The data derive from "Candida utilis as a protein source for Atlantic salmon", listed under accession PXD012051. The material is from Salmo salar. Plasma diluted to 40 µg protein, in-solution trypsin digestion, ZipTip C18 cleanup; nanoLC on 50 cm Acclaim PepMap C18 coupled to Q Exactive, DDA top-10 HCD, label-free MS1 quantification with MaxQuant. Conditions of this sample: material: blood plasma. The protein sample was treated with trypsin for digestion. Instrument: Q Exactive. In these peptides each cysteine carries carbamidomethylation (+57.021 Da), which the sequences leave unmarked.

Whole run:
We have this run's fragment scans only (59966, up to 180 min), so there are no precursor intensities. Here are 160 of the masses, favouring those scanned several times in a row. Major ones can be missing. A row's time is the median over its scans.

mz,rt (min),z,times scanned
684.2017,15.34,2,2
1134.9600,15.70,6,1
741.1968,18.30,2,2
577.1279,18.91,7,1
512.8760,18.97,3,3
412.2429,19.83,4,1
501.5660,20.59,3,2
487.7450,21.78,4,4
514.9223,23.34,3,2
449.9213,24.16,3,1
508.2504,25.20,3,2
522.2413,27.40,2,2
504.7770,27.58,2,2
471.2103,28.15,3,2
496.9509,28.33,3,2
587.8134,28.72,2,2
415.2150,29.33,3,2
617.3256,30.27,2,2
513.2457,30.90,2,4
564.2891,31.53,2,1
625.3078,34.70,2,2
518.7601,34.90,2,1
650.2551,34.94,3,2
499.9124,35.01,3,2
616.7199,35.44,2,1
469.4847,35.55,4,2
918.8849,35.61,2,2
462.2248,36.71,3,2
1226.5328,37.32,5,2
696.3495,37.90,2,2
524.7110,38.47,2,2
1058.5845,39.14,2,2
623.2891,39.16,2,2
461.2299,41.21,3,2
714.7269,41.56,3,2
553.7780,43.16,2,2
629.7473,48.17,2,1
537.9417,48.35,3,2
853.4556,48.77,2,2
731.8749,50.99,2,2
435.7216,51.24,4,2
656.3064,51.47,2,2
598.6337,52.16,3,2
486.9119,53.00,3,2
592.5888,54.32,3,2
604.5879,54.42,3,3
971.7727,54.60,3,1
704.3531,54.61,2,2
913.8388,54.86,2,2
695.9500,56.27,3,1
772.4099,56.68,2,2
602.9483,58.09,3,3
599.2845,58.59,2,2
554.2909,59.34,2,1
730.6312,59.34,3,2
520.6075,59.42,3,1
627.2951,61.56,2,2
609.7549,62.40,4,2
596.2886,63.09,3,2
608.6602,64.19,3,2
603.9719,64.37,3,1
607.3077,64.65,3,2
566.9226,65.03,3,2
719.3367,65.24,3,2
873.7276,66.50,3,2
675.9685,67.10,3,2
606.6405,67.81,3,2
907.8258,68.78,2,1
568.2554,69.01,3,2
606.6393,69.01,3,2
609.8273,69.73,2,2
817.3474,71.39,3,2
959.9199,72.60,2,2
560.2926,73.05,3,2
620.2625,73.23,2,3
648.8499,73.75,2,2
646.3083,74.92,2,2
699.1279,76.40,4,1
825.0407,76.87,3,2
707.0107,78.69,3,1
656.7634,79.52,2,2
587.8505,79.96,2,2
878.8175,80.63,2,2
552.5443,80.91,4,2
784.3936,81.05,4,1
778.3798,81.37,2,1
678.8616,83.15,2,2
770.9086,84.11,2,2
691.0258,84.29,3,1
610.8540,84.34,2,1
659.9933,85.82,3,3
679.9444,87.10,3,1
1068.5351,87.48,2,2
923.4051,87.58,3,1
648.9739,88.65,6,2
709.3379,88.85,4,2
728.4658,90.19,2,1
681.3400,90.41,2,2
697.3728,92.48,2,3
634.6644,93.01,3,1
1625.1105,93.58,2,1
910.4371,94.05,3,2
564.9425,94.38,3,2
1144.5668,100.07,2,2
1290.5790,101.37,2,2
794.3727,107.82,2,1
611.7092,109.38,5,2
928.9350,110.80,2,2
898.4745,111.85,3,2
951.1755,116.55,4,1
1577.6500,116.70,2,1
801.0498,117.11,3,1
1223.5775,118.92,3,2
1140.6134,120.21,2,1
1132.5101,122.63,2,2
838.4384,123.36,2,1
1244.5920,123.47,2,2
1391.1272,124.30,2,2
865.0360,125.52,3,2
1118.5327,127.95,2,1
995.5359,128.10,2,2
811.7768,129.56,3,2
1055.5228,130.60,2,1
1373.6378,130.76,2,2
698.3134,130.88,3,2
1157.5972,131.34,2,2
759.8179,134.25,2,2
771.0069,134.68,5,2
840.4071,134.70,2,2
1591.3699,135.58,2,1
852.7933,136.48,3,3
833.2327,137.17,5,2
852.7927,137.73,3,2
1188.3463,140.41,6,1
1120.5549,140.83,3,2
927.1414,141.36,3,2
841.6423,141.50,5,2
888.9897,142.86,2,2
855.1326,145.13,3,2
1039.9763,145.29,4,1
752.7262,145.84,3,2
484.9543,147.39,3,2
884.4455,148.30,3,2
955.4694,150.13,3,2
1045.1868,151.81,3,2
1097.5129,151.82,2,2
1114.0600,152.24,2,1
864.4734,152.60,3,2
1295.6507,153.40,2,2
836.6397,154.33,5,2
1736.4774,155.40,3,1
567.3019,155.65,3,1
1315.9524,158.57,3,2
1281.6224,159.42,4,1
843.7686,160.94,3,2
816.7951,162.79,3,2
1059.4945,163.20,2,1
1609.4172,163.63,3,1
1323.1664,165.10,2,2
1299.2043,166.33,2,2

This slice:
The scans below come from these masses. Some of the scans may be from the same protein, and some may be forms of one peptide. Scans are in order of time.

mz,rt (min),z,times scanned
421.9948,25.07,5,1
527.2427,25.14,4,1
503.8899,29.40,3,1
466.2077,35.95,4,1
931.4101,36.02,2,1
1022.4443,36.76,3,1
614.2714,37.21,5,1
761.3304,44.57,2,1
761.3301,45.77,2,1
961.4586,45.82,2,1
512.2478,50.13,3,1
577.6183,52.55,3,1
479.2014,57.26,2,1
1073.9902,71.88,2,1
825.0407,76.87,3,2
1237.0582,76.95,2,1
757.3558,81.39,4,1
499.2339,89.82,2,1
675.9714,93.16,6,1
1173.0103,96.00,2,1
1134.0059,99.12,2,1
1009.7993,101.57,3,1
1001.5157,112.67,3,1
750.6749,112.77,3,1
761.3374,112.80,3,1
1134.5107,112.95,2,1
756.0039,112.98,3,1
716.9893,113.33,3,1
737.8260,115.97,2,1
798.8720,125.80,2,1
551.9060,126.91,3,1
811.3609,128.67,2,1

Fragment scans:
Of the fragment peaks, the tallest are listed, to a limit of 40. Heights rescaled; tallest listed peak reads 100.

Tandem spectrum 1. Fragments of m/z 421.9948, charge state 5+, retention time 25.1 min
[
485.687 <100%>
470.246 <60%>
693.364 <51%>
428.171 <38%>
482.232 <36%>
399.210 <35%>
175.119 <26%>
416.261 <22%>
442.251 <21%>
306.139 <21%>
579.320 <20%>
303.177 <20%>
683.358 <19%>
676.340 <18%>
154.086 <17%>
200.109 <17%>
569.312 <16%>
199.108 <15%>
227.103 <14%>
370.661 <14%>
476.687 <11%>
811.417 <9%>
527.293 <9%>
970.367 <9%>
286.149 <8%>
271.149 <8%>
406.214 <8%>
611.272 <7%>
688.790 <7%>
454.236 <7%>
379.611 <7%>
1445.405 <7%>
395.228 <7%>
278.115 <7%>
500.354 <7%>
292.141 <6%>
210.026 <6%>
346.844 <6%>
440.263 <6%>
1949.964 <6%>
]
Peptide call: MRGHEEDDVPEFHSHGVK (confidence 90%)
Annotated peaks: 306.14 is b5++; 370.66 is b6++; 406.21 is y7++; 428.17 is b7++; 440.26 is y4; 454.24 is a4; 476.69 is b8-H2O++; 482.23 is b4; 485.69 is b8++; 527.29 is y5; 611.27 is b5; 811.42 is y7; 970.37 is b8

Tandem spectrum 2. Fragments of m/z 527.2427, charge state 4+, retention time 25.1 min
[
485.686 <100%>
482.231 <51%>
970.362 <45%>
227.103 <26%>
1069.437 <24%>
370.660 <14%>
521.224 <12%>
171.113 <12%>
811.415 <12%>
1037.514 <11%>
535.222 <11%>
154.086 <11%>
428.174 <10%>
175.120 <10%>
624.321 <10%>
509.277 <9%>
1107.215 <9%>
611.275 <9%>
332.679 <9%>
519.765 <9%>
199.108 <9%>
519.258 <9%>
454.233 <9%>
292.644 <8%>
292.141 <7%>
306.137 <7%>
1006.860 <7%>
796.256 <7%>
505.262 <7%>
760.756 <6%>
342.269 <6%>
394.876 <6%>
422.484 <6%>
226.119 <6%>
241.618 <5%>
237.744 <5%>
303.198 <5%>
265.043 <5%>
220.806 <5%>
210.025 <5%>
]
The same neutral mass as scan 1, in a different charge state and at about the same time. Shared peaks include that scan's b4, b5, b5++, b6++, b7++, b8, b8++ and y7.
Peptide call: MRGHEEDDVPEFHSHGVK (confidence 99%)
Annotated peaks: 199.11 is internal PE-CO; 227.10 is internal PE; 241.62 is b4++; 303.20 is y3; 306.14 is b5++; 332.68 is y6++; 370.66 is b6++; 428.17 is b7++; 454.23 is a4; 482.23 is b4; 485.69 is b8++; 509.28 is y5-H2O; 519.26 is y9++; 535.22 is b9++; 611.28 is b5; 811.42 is y7; 970.36 is b8; 1037.51 is y9; 1069.44 is b9

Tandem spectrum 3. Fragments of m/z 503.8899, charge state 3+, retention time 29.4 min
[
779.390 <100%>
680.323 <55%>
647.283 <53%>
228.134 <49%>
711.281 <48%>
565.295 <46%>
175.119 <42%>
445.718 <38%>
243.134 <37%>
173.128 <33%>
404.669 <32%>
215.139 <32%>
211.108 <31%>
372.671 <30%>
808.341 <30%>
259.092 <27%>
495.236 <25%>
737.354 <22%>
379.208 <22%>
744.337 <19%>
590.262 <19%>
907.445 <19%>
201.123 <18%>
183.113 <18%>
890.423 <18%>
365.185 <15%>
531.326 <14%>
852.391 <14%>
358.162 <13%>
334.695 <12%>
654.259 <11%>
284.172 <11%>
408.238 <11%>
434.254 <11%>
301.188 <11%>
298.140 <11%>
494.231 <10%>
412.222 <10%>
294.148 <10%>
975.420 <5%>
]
Peptide call: IEEVSSGPGCEAM[+15.9949]K (confidence 99%)
Annotated peaks: 215.14 is a2; 243.13 is b2; 294.15 is y2; 301.19 is y3-CH4SO; 358.16 is internal EEV; 365.19 is y3; 372.67 is y7-CH4SO++; 404.67 is y7++; 494.23 is y4; 590.26 is y5-CH4SO; 647.28 is y6-CH4SO; 654.26 is y5; 711.28 is y6; 744.34 is y7-CH4SO; 808.34 is y7; 975.42 is y10-CH4SO

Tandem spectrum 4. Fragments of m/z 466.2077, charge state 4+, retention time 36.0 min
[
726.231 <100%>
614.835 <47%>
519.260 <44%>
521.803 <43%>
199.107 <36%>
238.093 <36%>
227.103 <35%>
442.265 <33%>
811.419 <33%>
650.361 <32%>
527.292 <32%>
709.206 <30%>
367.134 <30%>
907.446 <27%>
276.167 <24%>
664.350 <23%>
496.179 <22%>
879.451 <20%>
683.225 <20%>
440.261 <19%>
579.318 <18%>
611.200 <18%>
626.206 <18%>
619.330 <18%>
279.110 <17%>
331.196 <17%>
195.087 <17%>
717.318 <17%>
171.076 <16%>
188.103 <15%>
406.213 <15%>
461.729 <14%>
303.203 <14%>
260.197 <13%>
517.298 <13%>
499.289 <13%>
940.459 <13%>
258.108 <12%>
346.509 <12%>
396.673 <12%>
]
Against scan 1, the neutral mass is about 244.14 Da lighter. Shared peaks include that scan's y4, y5, y7 and y7++. Shifted by that mass: scan 1's b4 to 238.09 (b2 here), b5 to 367.13 (b3 here), b8 to 726.23 (b6 here).
Peptide call: [+43.0058]-GHEEDDVPEFHSHGVK (confidence 80%)
Annotated peaks: 195.09 is internal HG; 199.11 is internal PE-CO; 227.10 is internal PE; 238.09 is b2; 303.20 is y3; 346.51 is y9+++; 367.13 is b3; 406.21 is y7++; 440.26 is y4; 461.73 is y8-H2O++; 496.18 is b4; 519.26 is y9++; 527.29 is y5; 611.20 is b5; 664.35 is y6; 726.23 is b6; 811.42 is y7; 940.46 is y8

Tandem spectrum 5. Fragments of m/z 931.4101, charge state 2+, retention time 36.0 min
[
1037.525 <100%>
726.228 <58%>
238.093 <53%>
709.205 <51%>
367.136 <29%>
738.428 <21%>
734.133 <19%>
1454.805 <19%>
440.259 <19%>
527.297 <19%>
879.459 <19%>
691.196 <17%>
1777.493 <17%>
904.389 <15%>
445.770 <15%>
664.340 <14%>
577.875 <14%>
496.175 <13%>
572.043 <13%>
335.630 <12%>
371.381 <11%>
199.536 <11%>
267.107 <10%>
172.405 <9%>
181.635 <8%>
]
Relative to scan 1, the neutral mass is about 244.13 Da lighter. Recurring here: that scan's y4 and y5. Moved by the same mass: scan 1's b4 to 238.09 (b2 here), b5 to 367.14 (b3 here), b8 to 726.23 (b6 here).
Peptide call: [+43.0058]-GHEEDDVPEFHSHGVK (confidence 85%)
Annotated peaks: 238.09 is b2; 267.11 is internal HE; 367.14 is b3; 440.26 is y4; 496.18 is b4; 527.30 is y5; 664.34 is y6; 726.23 is b6; 1037.53 is y9

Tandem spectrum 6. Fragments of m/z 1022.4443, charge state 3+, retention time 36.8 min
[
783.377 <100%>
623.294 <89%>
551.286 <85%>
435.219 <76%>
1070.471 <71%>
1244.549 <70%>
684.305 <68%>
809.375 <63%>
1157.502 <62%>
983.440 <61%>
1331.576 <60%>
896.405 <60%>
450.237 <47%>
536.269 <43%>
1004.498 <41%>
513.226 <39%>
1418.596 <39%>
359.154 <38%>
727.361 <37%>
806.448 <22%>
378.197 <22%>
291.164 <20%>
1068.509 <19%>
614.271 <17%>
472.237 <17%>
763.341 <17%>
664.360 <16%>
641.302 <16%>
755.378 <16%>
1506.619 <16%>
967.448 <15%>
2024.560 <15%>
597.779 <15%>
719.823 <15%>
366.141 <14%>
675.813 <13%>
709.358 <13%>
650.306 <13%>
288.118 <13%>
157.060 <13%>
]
Peptide call: VPGTHYQPSTSGSSSSSSSSSSSSWSTGSGSK (confidence 99%)
Annotated peaks: 291.16 is y3; 378.20 is y4; 435.22 is y5; 536.27 is y6; 597.78 is b12-H2O++; 623.29 is y7; 641.30 is b13-H2O++; 650.31 is b13++; 684.31 is internal PGTHYQ; 755.38 is a7; 783.38 is b7; 809.38 is y8; 896.41 is y9; 967.45 is b9; 983.44 is y10; 1068.51 is b10; 1070.47 is y11; 1157.50 is y12; 1244.55 is y13; 1331.58 is y14; 1418.60 is y15

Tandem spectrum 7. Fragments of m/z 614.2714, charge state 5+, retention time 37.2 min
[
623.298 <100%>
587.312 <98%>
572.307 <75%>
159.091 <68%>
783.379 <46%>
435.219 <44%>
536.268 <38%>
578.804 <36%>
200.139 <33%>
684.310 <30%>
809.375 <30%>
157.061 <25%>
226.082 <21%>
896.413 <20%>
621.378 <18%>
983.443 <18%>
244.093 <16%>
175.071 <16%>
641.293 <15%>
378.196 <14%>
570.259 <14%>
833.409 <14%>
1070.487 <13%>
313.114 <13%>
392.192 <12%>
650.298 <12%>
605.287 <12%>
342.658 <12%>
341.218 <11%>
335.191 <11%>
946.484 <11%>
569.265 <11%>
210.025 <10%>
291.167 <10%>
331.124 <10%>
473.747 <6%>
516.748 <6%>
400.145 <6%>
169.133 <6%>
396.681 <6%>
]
Peptide call: VPGTHYQPSTSGSSSSSSSSSSSSWSTGSGSK selected as M+2 (confidence 90%)
Annotated peaks: 157.06 is internal SS-H2O; 159.09 is Imm-W; 169.13 is a2; 175.07 is internal SS; 291.17 is y3; 378.20 is y4; 392.19 is b7++; 396.68 is y8-NH3++; 435.22 is y5; 536.27 is y6; 569.27 is b11-H2O++; 570.26 is y12-H2O++; 605.29 is y7-H2O; 623.30 is y7; 641.29 is b13-H2O++; 650.30 is b13++; 684.31 is internal PGTHYQ; 783.38 is b7; 809.38 is y8; 896.41 is y9; 983.44 is y10

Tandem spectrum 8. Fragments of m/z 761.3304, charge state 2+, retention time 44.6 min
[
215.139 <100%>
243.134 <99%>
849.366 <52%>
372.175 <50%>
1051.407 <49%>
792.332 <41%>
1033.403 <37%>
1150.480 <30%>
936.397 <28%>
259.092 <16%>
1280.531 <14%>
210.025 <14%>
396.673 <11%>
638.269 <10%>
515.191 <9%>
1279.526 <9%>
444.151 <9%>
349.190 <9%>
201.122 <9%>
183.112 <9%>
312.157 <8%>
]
Peptide call: IEEVS[+27.9949]SGPGCEAMK (confidence 85%)
Annotated peaks: 215.14 is a2; 243.13 is b2; 259.09 is internal EE; 349.19 is y3; 372.18 is b3; 396.67 is y7++; 444.15 is internal PGCE; 515.19 is internal PGCEA; 638.27 is y5; 792.33 is y7; 849.37 is y8; 936.40 is y9; 1033.40 is y10-H2O; 1051.41 is y10; 1150.48 is y11; 1279.53 is y12; 1280.53 is y12 isotope

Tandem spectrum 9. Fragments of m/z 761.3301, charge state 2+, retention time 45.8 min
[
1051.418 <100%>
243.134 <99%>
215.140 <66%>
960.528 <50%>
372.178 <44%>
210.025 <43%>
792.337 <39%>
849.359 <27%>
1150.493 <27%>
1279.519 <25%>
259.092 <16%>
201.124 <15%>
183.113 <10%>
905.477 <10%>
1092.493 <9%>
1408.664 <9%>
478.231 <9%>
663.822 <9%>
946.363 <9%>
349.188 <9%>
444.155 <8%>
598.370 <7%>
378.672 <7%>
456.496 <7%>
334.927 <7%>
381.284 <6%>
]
Peptide call: IEEVSS[+27.9949]GPGCEAMK (confidence 50%); or IEEVS[+27.9949]SGPGCEAMK (confidence 40%)
The fragments leave the site open.
Annotated peaks for the leading candidate: 215.14 is a2; 243.13 is b2; 259.09 is internal EE; 349.19 is y3; 372.18 is b3; 444.16 is internal PGCE; 478.23 is y4; 792.34 is y7; 849.36 is y8; 946.36 is y9-H2O; 1051.42 is y10; 1150.49 is y11; 1279.52 is y12

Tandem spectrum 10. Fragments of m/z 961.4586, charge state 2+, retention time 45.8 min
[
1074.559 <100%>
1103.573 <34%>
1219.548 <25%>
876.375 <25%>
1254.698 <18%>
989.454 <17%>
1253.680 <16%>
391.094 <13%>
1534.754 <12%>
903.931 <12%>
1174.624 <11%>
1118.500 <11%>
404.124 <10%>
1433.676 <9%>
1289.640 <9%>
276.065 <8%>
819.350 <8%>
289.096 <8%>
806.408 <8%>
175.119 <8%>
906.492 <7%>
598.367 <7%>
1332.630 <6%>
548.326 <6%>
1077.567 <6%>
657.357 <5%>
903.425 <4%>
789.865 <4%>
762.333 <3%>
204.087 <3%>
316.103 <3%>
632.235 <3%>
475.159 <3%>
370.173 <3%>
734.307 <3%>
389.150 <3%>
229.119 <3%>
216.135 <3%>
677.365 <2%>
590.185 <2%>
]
Peptide call: DGSKTTITELGGGGGGGGGGMR (confidence 99%)
Annotated peaks: 175.12 is y1; 370.17 is b4-H2O; 762.33 is y10; 819.35 is y11; 876.38 is y12; 903.93 is y21++; 989.45 is y13; 1103.57 is b11; 1118.50 is y14; 1219.55 is y15; 1332.63 is y16; 1433.68 is y17

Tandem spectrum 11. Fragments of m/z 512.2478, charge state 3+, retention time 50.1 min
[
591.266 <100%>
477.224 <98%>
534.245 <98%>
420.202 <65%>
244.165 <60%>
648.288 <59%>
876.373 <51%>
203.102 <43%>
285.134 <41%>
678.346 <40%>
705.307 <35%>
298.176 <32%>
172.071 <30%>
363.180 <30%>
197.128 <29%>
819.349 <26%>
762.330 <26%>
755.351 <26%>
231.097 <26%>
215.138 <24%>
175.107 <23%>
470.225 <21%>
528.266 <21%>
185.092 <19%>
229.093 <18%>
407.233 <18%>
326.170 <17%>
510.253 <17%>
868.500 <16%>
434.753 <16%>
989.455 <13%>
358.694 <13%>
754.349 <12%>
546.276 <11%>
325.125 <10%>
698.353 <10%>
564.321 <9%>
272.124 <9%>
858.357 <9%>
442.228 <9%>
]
Against scan 10, the neutral mass is about 387.18 Da lighter. Shared peaks include scan 10's y10, y11, y12 and y13.
Peptide call: TTITELGGGGGGGGGGMR (confidence 99%)
Annotated peaks: 172.07 is internal GGG; 175.11 is a2; 185.09 is b2-H2O; 197.13 is internal TI-H2O; 203.10 is b2; 215.14 is internal TI; 229.09 is internal GGGG; 231.10 is internal TE; 298.18 is b3-H2O; 363.18 is y3; 420.20 is y4; 477.22 is y5; 528.27 is b5-H2O; 534.25 is y6; 546.28 is b5; 591.27 is y7; 648.29 is y8; 705.31 is y9; 762.33 is y10; 819.35 is y11; 876.37 is y12; 989.46 is y13

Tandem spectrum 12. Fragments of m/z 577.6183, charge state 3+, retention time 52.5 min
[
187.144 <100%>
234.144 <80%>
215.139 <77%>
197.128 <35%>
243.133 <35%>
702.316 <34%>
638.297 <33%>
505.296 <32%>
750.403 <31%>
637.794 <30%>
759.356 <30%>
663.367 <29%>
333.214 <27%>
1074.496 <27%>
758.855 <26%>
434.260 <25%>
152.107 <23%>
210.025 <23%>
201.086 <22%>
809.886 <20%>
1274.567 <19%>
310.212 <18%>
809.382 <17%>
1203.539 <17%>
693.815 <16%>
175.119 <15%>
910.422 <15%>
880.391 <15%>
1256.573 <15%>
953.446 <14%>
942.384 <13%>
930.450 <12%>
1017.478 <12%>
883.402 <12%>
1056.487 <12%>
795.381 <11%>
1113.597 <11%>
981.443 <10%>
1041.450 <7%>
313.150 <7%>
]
Peptide call: not identified

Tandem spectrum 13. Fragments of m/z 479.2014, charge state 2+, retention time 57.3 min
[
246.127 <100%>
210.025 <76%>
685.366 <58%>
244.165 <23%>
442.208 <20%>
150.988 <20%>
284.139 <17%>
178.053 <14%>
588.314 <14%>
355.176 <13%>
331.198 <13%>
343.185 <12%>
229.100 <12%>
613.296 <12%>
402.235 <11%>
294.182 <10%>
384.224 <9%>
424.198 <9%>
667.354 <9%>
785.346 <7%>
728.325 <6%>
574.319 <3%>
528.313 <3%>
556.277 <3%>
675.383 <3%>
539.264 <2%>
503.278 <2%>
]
Peptide call: GDGDGDFFK (confidence 90%)
Annotated peaks: 294.18 is y2; 556.28 is y4; 613.30 is y5; 728.33 is y6; 785.35 is y7

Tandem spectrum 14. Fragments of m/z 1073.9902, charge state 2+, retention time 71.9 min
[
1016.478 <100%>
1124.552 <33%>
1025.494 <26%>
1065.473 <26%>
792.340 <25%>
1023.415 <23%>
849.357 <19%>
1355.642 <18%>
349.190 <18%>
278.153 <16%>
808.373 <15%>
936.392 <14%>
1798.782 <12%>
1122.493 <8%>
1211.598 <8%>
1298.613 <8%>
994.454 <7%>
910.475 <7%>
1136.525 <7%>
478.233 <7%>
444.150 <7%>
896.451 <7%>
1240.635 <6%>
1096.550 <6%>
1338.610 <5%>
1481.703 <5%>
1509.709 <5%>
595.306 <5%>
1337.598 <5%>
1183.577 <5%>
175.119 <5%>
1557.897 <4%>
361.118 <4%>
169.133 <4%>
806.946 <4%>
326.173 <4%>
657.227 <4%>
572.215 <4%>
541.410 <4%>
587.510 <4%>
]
Relative to scan 8, this peptide measures about 625.32 Da heavier. Recurring here: scan 8's y3, y7, y8 and y9.
Peptide call: DGPVERIEEVSSGPGCEAMK (confidence 99%)
Annotated peaks: 278.15 is y2; 326.17 is internal PVE; 349.19 is y3; 361.12 is internal CEA; 478.23 is y4; 792.34 is y7; 849.36 is y8; 896.45 is b8; 936.39 is y9; 1016.48 is y19++; 1023.42 is y10; 1025.49 is b9; 1065.47 is precursor-NH3++; 1122.49 is y11; 1124.55 is b10; 1211.60 is b11; 1298.61 is b12; 1338.61 is b13-NH3; 1355.64 is b13; 1509.71 is b15; 1798.78 is b17

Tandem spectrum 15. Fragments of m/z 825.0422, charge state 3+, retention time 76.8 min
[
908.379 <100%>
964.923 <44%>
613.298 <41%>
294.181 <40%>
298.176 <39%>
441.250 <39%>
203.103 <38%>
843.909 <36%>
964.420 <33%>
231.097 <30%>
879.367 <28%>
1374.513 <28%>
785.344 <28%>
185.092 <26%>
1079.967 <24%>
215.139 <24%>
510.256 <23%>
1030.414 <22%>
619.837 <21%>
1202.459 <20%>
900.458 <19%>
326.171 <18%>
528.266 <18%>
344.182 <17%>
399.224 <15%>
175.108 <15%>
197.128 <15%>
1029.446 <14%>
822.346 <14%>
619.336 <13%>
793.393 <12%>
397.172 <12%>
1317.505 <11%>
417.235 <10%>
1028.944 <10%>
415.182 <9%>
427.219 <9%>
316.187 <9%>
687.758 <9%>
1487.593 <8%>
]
Relative to scan 13, the neutral mass is about 1515.72 Da heavier. Recurring here: scan 13's y2, y5 and y7.
Peptide call: TTITELGGGGGGGGGGMRGDGDGDFFK (confidence 90%)
Annotated peaks: 175.11 is a2; 185.09 is b2-H2O; 197.13 is internal TI-H2O; 203.10 is b2; 215.14 is internal TI; 231.10 is internal TE; 294.18 is y2; 298.18 is b3-H2O; 316.19 is b3; 326.17 is internal ITE-H2O; 344.18 is internal ITE; 399.22 is b4-H2O; 417.24 is b4; 441.25 is y3; 528.27 is b5-H2O; 613.30 is y5; 785.34 is y7; 822.35 is y18++; 879.37 is y20++; 964.42 is y22++; 964.92 is y22++ isotope; 1028.94 is y23++; 1029.45 is y23++ isotope

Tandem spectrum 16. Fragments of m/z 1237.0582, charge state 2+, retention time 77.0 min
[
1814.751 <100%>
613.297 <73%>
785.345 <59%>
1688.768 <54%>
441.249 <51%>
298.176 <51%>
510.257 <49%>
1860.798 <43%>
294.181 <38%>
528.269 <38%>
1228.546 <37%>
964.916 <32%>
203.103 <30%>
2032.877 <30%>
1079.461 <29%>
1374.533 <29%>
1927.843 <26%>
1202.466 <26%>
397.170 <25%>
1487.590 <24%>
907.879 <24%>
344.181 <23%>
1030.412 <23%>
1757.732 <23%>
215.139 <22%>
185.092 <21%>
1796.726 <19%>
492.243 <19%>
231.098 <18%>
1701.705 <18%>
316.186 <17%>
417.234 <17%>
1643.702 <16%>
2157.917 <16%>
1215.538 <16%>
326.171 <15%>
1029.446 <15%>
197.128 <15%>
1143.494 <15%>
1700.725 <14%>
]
Same neutral mass as scan 15, in a different charge state and at about the same time. Shared peaks include scan 15's b2, b3, b4, y2, y3, y5 and y7.
Peptide call: TTITELGGGGGGGGGGMRGDGDGDFFK (confidence 90%)
Annotated peaks: 185.09 is b2-H2O; 197.13 is internal TI-H2O; 203.10 is b2; 215.14 is internal TI; 231.10 is internal TE; 294.18 is y2; 298.18 is b3-H2O; 316.19 is b3; 326.17 is internal ITE-H2O; 344.18 is internal ITE; 417.23 is b4; 441.25 is y3; 528.27 is b5-H2O; 613.30 is y5; 785.35 is y7; 907.88 is y21++; 1079.46 is y24++; 1228.55 is precursor-NH3++; 1643.70 is y18; 1688.77 is b20; 1700.73 is y19; 1757.73 is y20; 1796.73 is y21-H2O; 1814.75 is y21; 1860.80 is b22; 1927.84 is y22; 2032.88 is b24; 2157.92 is y24

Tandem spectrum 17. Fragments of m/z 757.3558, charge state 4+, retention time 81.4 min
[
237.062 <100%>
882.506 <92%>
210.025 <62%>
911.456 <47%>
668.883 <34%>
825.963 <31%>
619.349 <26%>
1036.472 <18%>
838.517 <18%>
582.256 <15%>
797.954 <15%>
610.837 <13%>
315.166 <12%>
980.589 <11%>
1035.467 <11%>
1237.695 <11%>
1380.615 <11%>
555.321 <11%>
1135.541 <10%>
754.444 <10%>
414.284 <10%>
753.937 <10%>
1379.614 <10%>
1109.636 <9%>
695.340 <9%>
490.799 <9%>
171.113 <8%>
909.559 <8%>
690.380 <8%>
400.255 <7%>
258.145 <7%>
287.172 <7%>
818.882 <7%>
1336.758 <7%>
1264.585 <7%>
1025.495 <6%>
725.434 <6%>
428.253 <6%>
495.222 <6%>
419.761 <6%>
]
Peptide call: GMGGLGGGLGSLGGGDFTSTGHQTTQISSCTK (confidence 60%)
Annotated peaks: 495.22 is y4; 582.26 is y5; 695.34 is y6; 818.88 is y15++; 1025.50 is y9; 1035.47 is y20++; 1135.54 is y22++

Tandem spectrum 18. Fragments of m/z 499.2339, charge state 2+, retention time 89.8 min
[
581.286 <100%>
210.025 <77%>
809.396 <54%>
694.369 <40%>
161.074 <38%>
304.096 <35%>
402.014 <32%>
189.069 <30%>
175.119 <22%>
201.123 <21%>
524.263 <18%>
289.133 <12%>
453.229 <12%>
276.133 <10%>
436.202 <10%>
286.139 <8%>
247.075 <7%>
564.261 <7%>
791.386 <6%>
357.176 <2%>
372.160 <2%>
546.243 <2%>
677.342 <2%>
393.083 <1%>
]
Peptide call: GMDLGAFMR (confidence 99%)
Annotated peaks: 161.07 is a2; 175.12 is y1; 189.07 is b2; 247.08 is internal MD; 276.13 is internal GAF; 286.14 is internal DLG; 289.13 is y2-NH3; 304.10 is b3; 357.18 is internal DLGA; 436.20 is y3-NH3; 453.23 is y3; 524.26 is y4; 564.26 is y5-NH3; 581.29 is y5; 677.34 is y6-NH3; 694.37 is y6; 791.39 is y7-H2O; 809.40 is y7

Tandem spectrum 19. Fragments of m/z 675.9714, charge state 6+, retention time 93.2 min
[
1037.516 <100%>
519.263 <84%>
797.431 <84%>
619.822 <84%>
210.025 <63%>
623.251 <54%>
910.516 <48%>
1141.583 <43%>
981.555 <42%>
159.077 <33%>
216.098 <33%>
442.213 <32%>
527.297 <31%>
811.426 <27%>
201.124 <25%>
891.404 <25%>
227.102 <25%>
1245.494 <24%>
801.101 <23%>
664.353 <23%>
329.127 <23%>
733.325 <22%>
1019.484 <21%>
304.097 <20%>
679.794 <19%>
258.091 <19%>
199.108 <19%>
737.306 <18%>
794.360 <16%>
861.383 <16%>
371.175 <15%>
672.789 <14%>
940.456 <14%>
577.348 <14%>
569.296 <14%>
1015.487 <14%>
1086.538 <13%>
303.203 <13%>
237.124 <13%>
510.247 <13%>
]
Peptide call: TGGAADRFGADSFGMDLGAFMRGHEEDDVPEFHSHGVK selected as M+1 (confidence 60%)
Annotated peaks: 159.08 is b2; 216.10 is b3; 303.20 is y3; 304.10 is internal GMD; 519.26 is y9++; 527.30 is y5; 664.35 is y6; 794.36 is y21+++; 811.43 is y7; 940.46 is y8; 1037.52 is y9

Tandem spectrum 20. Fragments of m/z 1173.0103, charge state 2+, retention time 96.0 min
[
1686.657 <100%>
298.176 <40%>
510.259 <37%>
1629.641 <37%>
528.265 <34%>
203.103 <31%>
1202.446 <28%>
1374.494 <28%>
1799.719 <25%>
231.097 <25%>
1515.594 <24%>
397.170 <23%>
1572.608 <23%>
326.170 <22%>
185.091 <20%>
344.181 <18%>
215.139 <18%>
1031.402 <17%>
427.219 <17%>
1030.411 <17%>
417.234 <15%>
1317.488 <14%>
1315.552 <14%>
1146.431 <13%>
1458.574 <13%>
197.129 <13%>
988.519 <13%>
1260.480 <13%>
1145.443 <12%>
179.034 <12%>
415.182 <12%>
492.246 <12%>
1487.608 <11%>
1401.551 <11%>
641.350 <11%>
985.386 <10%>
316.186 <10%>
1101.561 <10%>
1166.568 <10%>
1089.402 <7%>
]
Relative to scan 16, the neutral mass is about 128.10 Da lighter. Recurring here: that scan's b2, b3 and b4. Shifted by that mass: that scan's y18 to 1515.59 (y17 here), y19 to 1572.61 (y18 here), y20 to 1629.64 (y19 here), y21 to 1686.66 (y20 here), y22 to 1799.72 (y21 here).
Peptide call: TTITELGGGGGGGGGGMRGDGDGDFF (confidence 90%)
Annotated peaks: 185.09 is b2-H2O; 197.13 is internal TI-H2O; 203.10 is b2; 215.14 is internal TI; 231.10 is internal TE; 298.18 is b3-H2O; 316.19 is b3; 326.17 is internal ITE-H2O; 344.18 is internal ITE; 417.23 is b4; 528.27 is b5-H2O; 641.35 is b6-H2O; 1401.55 is y15; 1458.57 is y16; 1515.59 is y17; 1572.61 is y18; 1629.64 is y19; 1686.66 is y20; 1799.72 is y21

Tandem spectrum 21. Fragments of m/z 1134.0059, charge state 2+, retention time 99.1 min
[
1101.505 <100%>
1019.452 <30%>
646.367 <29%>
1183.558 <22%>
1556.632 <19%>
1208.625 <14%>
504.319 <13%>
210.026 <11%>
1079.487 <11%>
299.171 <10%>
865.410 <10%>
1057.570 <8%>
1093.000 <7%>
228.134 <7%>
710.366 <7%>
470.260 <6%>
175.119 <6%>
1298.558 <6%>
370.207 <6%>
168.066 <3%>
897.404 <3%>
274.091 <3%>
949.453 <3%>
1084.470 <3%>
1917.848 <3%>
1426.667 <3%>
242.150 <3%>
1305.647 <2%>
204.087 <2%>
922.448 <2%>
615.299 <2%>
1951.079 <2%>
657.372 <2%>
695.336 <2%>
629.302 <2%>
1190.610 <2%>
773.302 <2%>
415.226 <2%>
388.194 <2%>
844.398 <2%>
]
Peptide call: TGGAADRFGADSFGMDLGAFM[+15.9949]R selected as M+1 (confidence 60%)
Annotated peaks: 175.12 is y1; 629.30 is b7; 646.37 is y6-CH4SO; 710.37 is y6; 865.41 is y16-CH4SO++; 897.40 is y16++; 949.45 is y9-CH4SO; 1019.45 is b11; 1101.51 is precursor-CH4SO++; 1183.56 is y11-CH4SO; 1556.63 is b16

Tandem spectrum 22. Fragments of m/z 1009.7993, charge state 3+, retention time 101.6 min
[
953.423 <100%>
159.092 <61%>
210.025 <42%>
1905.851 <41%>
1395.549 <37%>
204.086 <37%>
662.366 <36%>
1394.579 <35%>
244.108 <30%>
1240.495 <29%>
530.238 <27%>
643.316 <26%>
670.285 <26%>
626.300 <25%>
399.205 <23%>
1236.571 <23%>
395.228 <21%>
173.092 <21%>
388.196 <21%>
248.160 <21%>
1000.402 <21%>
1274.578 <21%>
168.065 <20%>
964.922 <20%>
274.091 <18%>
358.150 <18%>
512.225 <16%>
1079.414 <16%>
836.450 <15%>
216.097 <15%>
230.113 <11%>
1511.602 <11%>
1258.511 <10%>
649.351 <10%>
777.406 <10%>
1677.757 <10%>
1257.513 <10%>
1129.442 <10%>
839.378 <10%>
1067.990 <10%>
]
Peptide call: GMGGLGGGLGSLGGGDFTSTGHQTTQISSCTK selected as M+1 (confidence 15%); or GMGGLGGGLGSLGGGDFTSTGHQTTQ[+0.9840]ISSCTK (confidence 5%); or GMGGLGGGLGSLGGGDFTSTGHQ[+0.9840]TTQISSCTK (confidence 5%)
Annotated peaks for the leading candidate: 248.16 is y2; 512.23 is b7-H2O; 530.24 is b7

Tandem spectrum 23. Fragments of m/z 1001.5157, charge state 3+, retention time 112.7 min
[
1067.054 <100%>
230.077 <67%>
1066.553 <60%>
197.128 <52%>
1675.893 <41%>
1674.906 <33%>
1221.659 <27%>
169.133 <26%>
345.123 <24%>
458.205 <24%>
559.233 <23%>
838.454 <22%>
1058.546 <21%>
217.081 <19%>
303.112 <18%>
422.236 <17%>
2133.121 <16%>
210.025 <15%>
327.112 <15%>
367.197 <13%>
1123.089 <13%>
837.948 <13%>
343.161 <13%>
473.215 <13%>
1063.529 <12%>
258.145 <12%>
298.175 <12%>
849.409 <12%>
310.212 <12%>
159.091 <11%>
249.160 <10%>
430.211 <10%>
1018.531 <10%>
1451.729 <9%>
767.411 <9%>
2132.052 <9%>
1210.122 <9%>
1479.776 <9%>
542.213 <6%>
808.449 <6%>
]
Peptide call: no reliable match

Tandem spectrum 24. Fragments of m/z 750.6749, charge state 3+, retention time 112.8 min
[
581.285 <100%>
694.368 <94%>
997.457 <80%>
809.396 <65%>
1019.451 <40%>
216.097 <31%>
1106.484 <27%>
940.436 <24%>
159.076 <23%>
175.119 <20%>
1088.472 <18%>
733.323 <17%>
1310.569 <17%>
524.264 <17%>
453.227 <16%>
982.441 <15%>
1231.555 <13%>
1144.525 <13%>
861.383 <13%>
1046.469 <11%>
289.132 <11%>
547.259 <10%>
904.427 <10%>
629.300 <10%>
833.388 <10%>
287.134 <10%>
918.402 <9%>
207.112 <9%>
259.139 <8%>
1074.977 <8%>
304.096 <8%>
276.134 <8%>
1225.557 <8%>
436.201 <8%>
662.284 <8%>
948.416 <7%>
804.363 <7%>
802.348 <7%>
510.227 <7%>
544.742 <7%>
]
Against scan 18, this peptide measures about 1252.55 Da heavier. The peaks in common include that scan's y1, y3, y4, y5, y6 and y7.
Peptide call: TGGAADRFGADSFGMDLGAFMR (confidence 99%)
Annotated peaks: 159.08 is b2; 175.12 is y1; 216.10 is b3; 259.14 is a4; 276.13 is internal FGA; 287.13 is b4; 289.13 is y2-NH3; 304.10 is internal GMD; 436.20 is y3-NH3; 453.23 is y3; 510.23 is b11++; 524.26 is y4; 544.74 is b12-H2O++; 581.29 is y5; 629.30 is b7; 694.37 is y6; 802.35 is y15-H2O++; 809.40 is y7; 833.39 is b9; 904.43 is b10; 940.44 is y8; 982.44 is y18++; 997.46 is y9; 1019.45 is b11; 1046.47 is y20++; 1074.98 is y21++; 1088.47 is b12-H2O; 1106.48 is b12; 1144.53 is y10; 1231.56 is y11; 1310.57 is b14

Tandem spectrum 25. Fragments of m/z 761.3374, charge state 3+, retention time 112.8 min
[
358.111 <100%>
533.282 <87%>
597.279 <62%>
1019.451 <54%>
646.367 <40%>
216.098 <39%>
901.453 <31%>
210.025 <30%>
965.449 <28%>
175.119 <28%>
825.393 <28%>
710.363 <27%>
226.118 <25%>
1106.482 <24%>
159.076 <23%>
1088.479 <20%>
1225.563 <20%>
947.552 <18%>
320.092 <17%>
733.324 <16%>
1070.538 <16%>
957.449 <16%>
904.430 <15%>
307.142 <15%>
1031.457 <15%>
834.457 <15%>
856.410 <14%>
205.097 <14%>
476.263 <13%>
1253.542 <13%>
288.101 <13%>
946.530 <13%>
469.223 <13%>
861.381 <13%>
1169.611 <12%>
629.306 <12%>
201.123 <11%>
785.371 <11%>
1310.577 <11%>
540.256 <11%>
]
Relative to scan 24, this peptide measures about 31.99 Da heavier. The peaks in common include scan 24's b2, b3, b7, b10, b11, b12, b14 and y1.
Peptide call: TGGAADRFGADSFGM[+15.9949]DLGAFM[+15.9949]R (confidence 99%)
Annotated peaks: 159.08 is b2; 175.12 is y1; 216.10 is b3; 320.09 is internal GM[+15.9949]D; 469.22 is y3; 476.26 is y4-CH4SO; 533.28 is y5-CH4SO; 540.26 is y4; 597.28 is y5; 629.31 is b7; 646.37 is y6-CH4SO; 710.36 is y6; 825.39 is y7; 904.43 is b10; 965.45 is y9-CH4SO; 1019.45 is b11; 1088.48 is b12-H2O; 1106.48 is b12; 1225.56 is a13; 1253.54 is b13; 1310.58 is b14

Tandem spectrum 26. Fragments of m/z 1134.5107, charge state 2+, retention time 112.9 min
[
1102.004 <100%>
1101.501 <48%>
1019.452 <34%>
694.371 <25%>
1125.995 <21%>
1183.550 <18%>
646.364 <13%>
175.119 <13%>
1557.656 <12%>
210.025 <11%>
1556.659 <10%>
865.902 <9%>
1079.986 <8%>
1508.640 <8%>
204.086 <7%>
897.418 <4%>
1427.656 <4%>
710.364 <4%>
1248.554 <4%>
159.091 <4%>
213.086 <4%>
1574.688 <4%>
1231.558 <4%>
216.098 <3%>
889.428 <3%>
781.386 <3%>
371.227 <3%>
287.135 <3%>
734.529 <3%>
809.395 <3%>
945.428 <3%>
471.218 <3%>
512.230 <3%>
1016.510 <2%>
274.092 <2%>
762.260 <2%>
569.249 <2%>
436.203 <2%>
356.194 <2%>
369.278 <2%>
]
Peptide call: TGGAADRFGADSFGM[+15.9949]DLGAFMR selected as M+2 (confidence 80%); or TGGAADRFGADSFGMDLGAFM[+15.9949]R selected as M+2 (confidence 10%)
The fragments leave the site open.
Annotated peaks for the leading candidate: 175.12 is y1; 216.10 is b3; 287.14 is b4; 436.20 is y3-NH3; 694.37 is y6; 809.40 is y7; 897.42 is y16++; 1019.45 is b11; 1101.50 is precursor-CH4SO++; 1102.00 is precursor-CH4SO++ isotope; 1183.55 is y11-CH4SO; 1508.64 is b16-CH4SO

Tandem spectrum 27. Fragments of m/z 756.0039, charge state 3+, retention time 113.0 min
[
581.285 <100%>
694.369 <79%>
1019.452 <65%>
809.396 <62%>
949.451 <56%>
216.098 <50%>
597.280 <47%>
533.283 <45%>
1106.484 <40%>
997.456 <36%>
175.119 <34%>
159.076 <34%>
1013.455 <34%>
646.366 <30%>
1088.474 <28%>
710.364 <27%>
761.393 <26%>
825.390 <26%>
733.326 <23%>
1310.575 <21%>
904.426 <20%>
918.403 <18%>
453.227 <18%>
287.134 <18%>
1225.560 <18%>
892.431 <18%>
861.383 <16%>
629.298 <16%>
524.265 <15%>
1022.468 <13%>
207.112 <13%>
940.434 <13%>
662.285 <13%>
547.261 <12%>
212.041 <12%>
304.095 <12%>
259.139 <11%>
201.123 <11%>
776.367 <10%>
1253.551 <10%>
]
Against scan 25, this peptide measures about 16.00 Da lighter. Shared peaks include that scan's b3, b7, b10, b11, b12, b13, b14 and y1. Shifted by that mass: scan 25's y3 to 453.23, y4 to 524.27, y5 to 581.29, y6 to 694.37, y7 to 809.40.
Peptide call: TGGAADRFGADSFGM[+15.9949]DLGAFMR (confidence 98%)
Annotated peaks: 159.08 is b2; 175.12 is y1; 216.10 is b3; 259.14 is a4; 287.13 is b4; 453.23 is y3; 524.27 is y4; 581.29 is y5; 629.30 is b7; 694.37 is y6; 776.37 is b8; 809.40 is y7; 892.43 is y8-CH4SO; 904.43 is b10; 949.45 is y9-CH4SO; 1013.46 is y9; 1019.45 is b11; 1088.47 is b12-H2O; 1106.48 is b12; 1225.56 is a13; 1253.55 is b13; 1310.58 is b14

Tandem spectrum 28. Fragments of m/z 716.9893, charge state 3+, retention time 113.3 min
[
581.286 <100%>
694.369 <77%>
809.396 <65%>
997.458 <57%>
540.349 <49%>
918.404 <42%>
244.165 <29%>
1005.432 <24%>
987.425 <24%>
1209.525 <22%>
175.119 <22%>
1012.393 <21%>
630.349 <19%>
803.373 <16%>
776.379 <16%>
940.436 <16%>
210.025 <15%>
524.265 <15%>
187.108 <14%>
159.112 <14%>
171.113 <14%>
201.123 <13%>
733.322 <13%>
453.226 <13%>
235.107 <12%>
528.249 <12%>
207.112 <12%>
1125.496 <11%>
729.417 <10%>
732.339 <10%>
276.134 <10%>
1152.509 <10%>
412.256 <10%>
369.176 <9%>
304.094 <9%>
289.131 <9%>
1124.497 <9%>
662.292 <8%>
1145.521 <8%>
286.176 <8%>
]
Against scan 24, this peptide measures about 101.06 Da lighter. Shared peaks include that scan's y1, y3, y4, y5, y6, y7, y8 and y9. Shifted by that mass: that scan's b7 to 528.25 (b6 here), b9 to 732.34 (b8 here), b10 to 803.37 (b9 here), b11 to 918.40 (b10 here), b12 to 1005.43 (b11 here).
Peptide call: GGAADRFGADSFGMDLGAFMR (confidence 99%)
Annotated peaks: 171.11 is internal LG; 175.12 is y1; 207.11 is internal SF-CO; 235.11 is internal SF; 276.13 is internal FGA; 289.13 is y2-NH3; 304.09 is internal GMD; 453.23 is y3; 524.27 is y4; 528.25 is b6; 581.29 is y5; 694.37 is y6; 732.34 is b8; 803.37 is b9; 809.40 is y7; 918.40 is b10; 940.44 is y8; 987.43 is b11-H2O; 997.46 is y9; 1005.43 is b11; 1152.51 is b12; 1209.53 is b13

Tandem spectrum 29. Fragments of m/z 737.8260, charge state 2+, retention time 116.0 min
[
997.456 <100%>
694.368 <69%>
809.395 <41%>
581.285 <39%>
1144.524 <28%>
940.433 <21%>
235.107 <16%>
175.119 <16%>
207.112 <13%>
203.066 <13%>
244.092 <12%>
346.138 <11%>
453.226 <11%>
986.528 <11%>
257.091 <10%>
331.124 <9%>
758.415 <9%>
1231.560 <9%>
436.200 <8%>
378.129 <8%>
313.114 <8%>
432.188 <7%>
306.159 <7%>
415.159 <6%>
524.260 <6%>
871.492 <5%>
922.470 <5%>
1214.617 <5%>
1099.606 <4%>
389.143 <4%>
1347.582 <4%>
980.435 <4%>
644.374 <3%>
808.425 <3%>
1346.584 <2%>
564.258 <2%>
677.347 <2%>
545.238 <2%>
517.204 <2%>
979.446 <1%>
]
Compared with scan 18, this peptide measures about 477.18 Da heavier. Recurring here: that scan's y1, y3, y4, y5, y6 and y7.
Peptide call: GADSFGMDLGAFMR (confidence 99%)
Annotated peaks: 175.12 is y1; 203.07 is internal DS; 207.11 is internal SF-CO; 235.11 is internal SF; 244.09 is b3; 306.16 is y2; 313.11 is b4-H2O; 331.12 is b4; 436.20 is y3-NH3; 453.23 is y3; 517.20 is b6-H2O; 524.26 is y4; 564.26 is y5-NH3; 581.29 is y5; 677.35 is y6-NH3; 694.37 is y6; 809.40 is y7; 940.43 is y8; 979.45 is y9-H2O; 980.44 is y9-NH3; 997.46 is y9; 1144.52 is y10; 1231.56 is y11; 1346.58 is y12

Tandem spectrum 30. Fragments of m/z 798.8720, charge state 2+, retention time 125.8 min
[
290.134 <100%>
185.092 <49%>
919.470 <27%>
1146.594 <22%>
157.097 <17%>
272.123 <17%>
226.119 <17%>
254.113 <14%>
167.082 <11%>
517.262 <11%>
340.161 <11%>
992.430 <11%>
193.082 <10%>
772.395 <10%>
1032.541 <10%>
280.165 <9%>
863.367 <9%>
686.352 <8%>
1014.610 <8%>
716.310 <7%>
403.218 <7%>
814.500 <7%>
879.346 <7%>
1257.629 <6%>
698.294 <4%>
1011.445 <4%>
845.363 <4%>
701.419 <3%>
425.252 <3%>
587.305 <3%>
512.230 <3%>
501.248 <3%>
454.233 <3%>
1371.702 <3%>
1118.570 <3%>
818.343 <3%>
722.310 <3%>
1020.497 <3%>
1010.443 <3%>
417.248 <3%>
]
Peptide call: LGGGGGMGEFFPSLPSS (confidence 90%)
Annotated peaks: 193.08 is y2; 272.12 is y3-H2O; 290.13 is y3; 403.22 is y4; 512.23 is b7-H2O; 587.31 is y6; 698.29 is b9-H2O; 716.31 is b9; 845.36 is b10-H2O; 863.37 is b10; 992.43 is b11-H2O; 1010.44 is b11

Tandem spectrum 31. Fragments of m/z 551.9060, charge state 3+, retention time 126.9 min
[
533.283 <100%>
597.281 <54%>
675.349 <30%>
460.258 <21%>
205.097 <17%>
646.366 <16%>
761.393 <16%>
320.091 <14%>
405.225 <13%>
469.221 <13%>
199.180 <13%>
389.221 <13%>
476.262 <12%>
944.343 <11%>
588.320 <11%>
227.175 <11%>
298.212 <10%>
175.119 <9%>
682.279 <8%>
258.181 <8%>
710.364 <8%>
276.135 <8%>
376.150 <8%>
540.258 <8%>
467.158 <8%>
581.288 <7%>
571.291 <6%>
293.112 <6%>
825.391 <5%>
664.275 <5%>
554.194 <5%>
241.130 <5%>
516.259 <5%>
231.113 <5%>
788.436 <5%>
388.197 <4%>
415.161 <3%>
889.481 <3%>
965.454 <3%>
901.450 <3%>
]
Compared with scan 25, this peptide measures about 628.29 Da lighter. Shared peaks include that scan's y1, y3, y4, y5, y6 and y7. Moved by the same mass: scan 25's b10 to 276.14 (b3 here), b14 to 682.28 (b7 here).
Peptide call: FGADSFGM[+15.9949]DLGAFM[+15.9949]R (confidence 99%)
Annotated peaks: 175.12 is y1; 205.10 is b2; 276.14 is b3; 320.09 is internal GM[+15.9949]D; 376.15 is internal M[+15.9949]DL; 389.22 is internal LGAF; 405.23 is y3-CH4SO; 467.16 is internal FGM[+15.9949]D; 469.22 is y3; 476.26 is y4-CH4SO; 533.28 is y5-CH4SO; 540.26 is y4; 597.28 is y5; 646.37 is y6-CH4SO; 664.28 is b7-H2O; 682.28 is b7; 710.36 is y6; 761.39 is y7-CH4SO; 825.39 is y7; 944.34 is b9; 965.45 is y9-CH4SO

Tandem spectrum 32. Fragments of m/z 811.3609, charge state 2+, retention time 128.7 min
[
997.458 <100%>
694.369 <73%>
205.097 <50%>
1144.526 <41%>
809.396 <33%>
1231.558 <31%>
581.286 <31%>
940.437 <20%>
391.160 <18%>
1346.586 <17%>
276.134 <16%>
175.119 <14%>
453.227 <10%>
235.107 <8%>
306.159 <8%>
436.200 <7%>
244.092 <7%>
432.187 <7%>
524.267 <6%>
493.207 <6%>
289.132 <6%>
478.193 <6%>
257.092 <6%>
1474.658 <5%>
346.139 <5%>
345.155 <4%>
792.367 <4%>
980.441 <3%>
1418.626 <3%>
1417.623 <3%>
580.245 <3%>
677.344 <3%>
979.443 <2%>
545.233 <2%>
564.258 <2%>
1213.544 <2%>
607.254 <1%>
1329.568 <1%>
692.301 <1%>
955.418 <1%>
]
Against scan 31, the neutral mass is about 31.99 Da lighter. The peaks in common include scan 31's b2, b3 and y1.
Peptide call: FGADSFGMDLGAFMR (confidence 99%)
Annotated peaks: 175.12 is y1; 205.10 is b2; 235.11 is internal SF; 244.09 is internal GAD; 276.13 is b3; 289.13 is y2-NH3; 306.16 is y2; 391.16 is b4; 436.20 is y3-NH3; 453.23 is y3; 478.19 is b5; 524.27 is y4; 564.26 is y5-NH3; 581.29 is y5; 607.25 is b6-H2O; 677.34 is y6-NH3; 694.37 is y6; 792.37 is y7-NH3; 809.40 is y7; 940.44 is y8; 979.44 is y9-H2O; 997.46 is y9; 1144.53 is y10; 1213.54 is y11-H2O; 1231.56 is y11; 1329.57 is y12-NH3; 1346.59 is y12; 1417.62 is y13; 1418.63 is y13 isotope

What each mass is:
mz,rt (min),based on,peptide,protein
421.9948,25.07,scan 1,MRGHEEDDVPEFHSHGVK,Fibrinogen alpha chain (A0A1S3N9Y0)
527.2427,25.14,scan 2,MRGHEEDDVPEFHSHGVK,Fibrinogen alpha chain (A0A1S3N9Y0)
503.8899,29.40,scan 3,IEEVSSGPGCEAM[+15.9949]K,Fibrinogen alpha chain (A0A1S3N9Y0)
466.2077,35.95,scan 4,[+43.0058]-GHEEDDVPEFHSHGVK (uncertain),"Fibrinogen alpha chain (A0A1S3N9Y0), if the peptide is right"
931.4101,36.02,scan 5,[+43.0058]-GHEEDDVPEFHSHGVK,Fibrinogen alpha chain (A0A1S3N9Y0)
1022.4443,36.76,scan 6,VPGTHYQPSTSGSSSSSSSSSSSSWSTGSGSK,Fibrinogen alpha chain (A0A1S3N9Y0)
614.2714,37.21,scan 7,VPGTHYQPSTSGSSSSSSSSSSSSWSTGSGSK selected as M+2,Fibrinogen alpha chain (A0A1S3N9Y0)
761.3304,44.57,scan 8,IEEVS[+27.9949]SGPGCEAMK,Fibrinogen alpha chain (A0A1S3N9Y0)
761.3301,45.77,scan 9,IEEVSS[+27.9949]GPGCEAMK (site uncertain),Fibrinogen alpha chain (A0A1S3N9Y0)
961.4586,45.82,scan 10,DGSKTTITELGGGGGGGGGGMR,Fibrinogen alpha chain (A0A1S3N9Y0)
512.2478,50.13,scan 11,TTITELGGGGGGGGGGMR,Fibrinogen alpha chain (A0A1S3N9Y0)
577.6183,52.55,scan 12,unknown,-
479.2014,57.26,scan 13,GDGDGDFFK,Fibrinogen alpha chain (A0A1S3N9Y0)
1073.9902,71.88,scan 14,DGPVERIEEVSSGPGCEAMK,Fibrinogen alpha chain (A0A1S3N9Y0)
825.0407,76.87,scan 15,TTITELGGGGGGGGGGMRGDGDGDFFK,Fibrinogen alpha chain (A0A1S3N9Y0)
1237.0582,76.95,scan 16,TTITELGGGGGGGGGGMRGDGDGDFFK,Fibrinogen alpha chain (A0A1S3N9Y0)
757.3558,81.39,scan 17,GMGGLGGGLGSLGGGDFTSTGHQTTQISSCTK (uncertain),"Fibrinogen alpha chain (A0A1S3N9Y0), if the peptide is right"
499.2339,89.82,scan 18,GMDLGAFMR,Fibrinogen alpha chain (A0A1S3N9Y0)
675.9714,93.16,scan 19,TGGAADRFGADSFGMDLGAFMRGHEEDDVPEFHSHGVK selected as M+1 (uncertain),"Fibrinogen alpha chain (A0A1S3N9Y0), if the peptide is right"
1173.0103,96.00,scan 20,TTITELGGGGGGGGGGMRGDGDGDFF,Fibrinogen alpha chain (A0A1S3N9Y0)
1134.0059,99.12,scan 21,TGGAADRFGADSFGMDLGAFM[+15.9949]R selected as M+1 (uncertain),"Fibrinogen alpha chain (A0A1S3N9Y0), if the peptide is right"
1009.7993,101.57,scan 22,GMGGLGGGLGSLGGGDFTSTGHQTTQISSCTK selected as M+1 (only a guess),"Fibrinogen alpha chain (A0A1S3N9Y0), if the peptide is right"
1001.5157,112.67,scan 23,unknown,-
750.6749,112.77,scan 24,TGGAADRFGADSFGMDLGAFMR,Fibrinogen alpha chain (A0A1S3N9Y0)
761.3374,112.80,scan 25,TGGAADRFGADSFGM[+15.9949]DLGAFM[+15.9949]R,Fibrinogen alpha chain (A0A1S3N9Y0)
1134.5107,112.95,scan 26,TGGAADRFGADSFGM[+15.9949]DLGAFMR selected as M+2 (site uncertain),Fibrinogen alpha chain (A0A1S3N9Y0)
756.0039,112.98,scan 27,TGGAADRFGADSFGM[+15.9949]DLGAFMR,Fibrinogen alpha chain (A0A1S3N9Y0)
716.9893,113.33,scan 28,GGAADRFGADSFGMDLGAFMR,Fibrinogen alpha chain (A0A1S3N9Y0)
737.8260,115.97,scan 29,GADSFGMDLGAFMR,Fibrinogen alpha chain (A0A1S3N9Y0)
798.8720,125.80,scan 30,LGGGGGMGEFFPSLPSS,Fibrinogen alpha chain (A0A1S3N9Y0)
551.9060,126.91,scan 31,FGADSFGM[+15.9949]DLGAFM[+15.9949]R,Fibrinogen alpha chain (A0A1S3N9Y0)
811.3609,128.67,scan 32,FGADSFGMDLGAFMR,Fibrinogen alpha chain (A0A1S3N9Y0)

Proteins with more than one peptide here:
- Scans 1, 2, 3, 5, 6, 7, 8, 9, 10, 11, 13, 14, 15, 16, 18, 20, 24, 25, 26, 27, 28, 29, 30, 31 and 32: 16 peptides of Fibrinogen alpha chain (LOC106578169, A0A1S3N9Y0). These scans cover residues 274-336, 379-415 and 446-483 of its 503 residues. Scans 4, 17, 19, 21 and 22 may belong here too.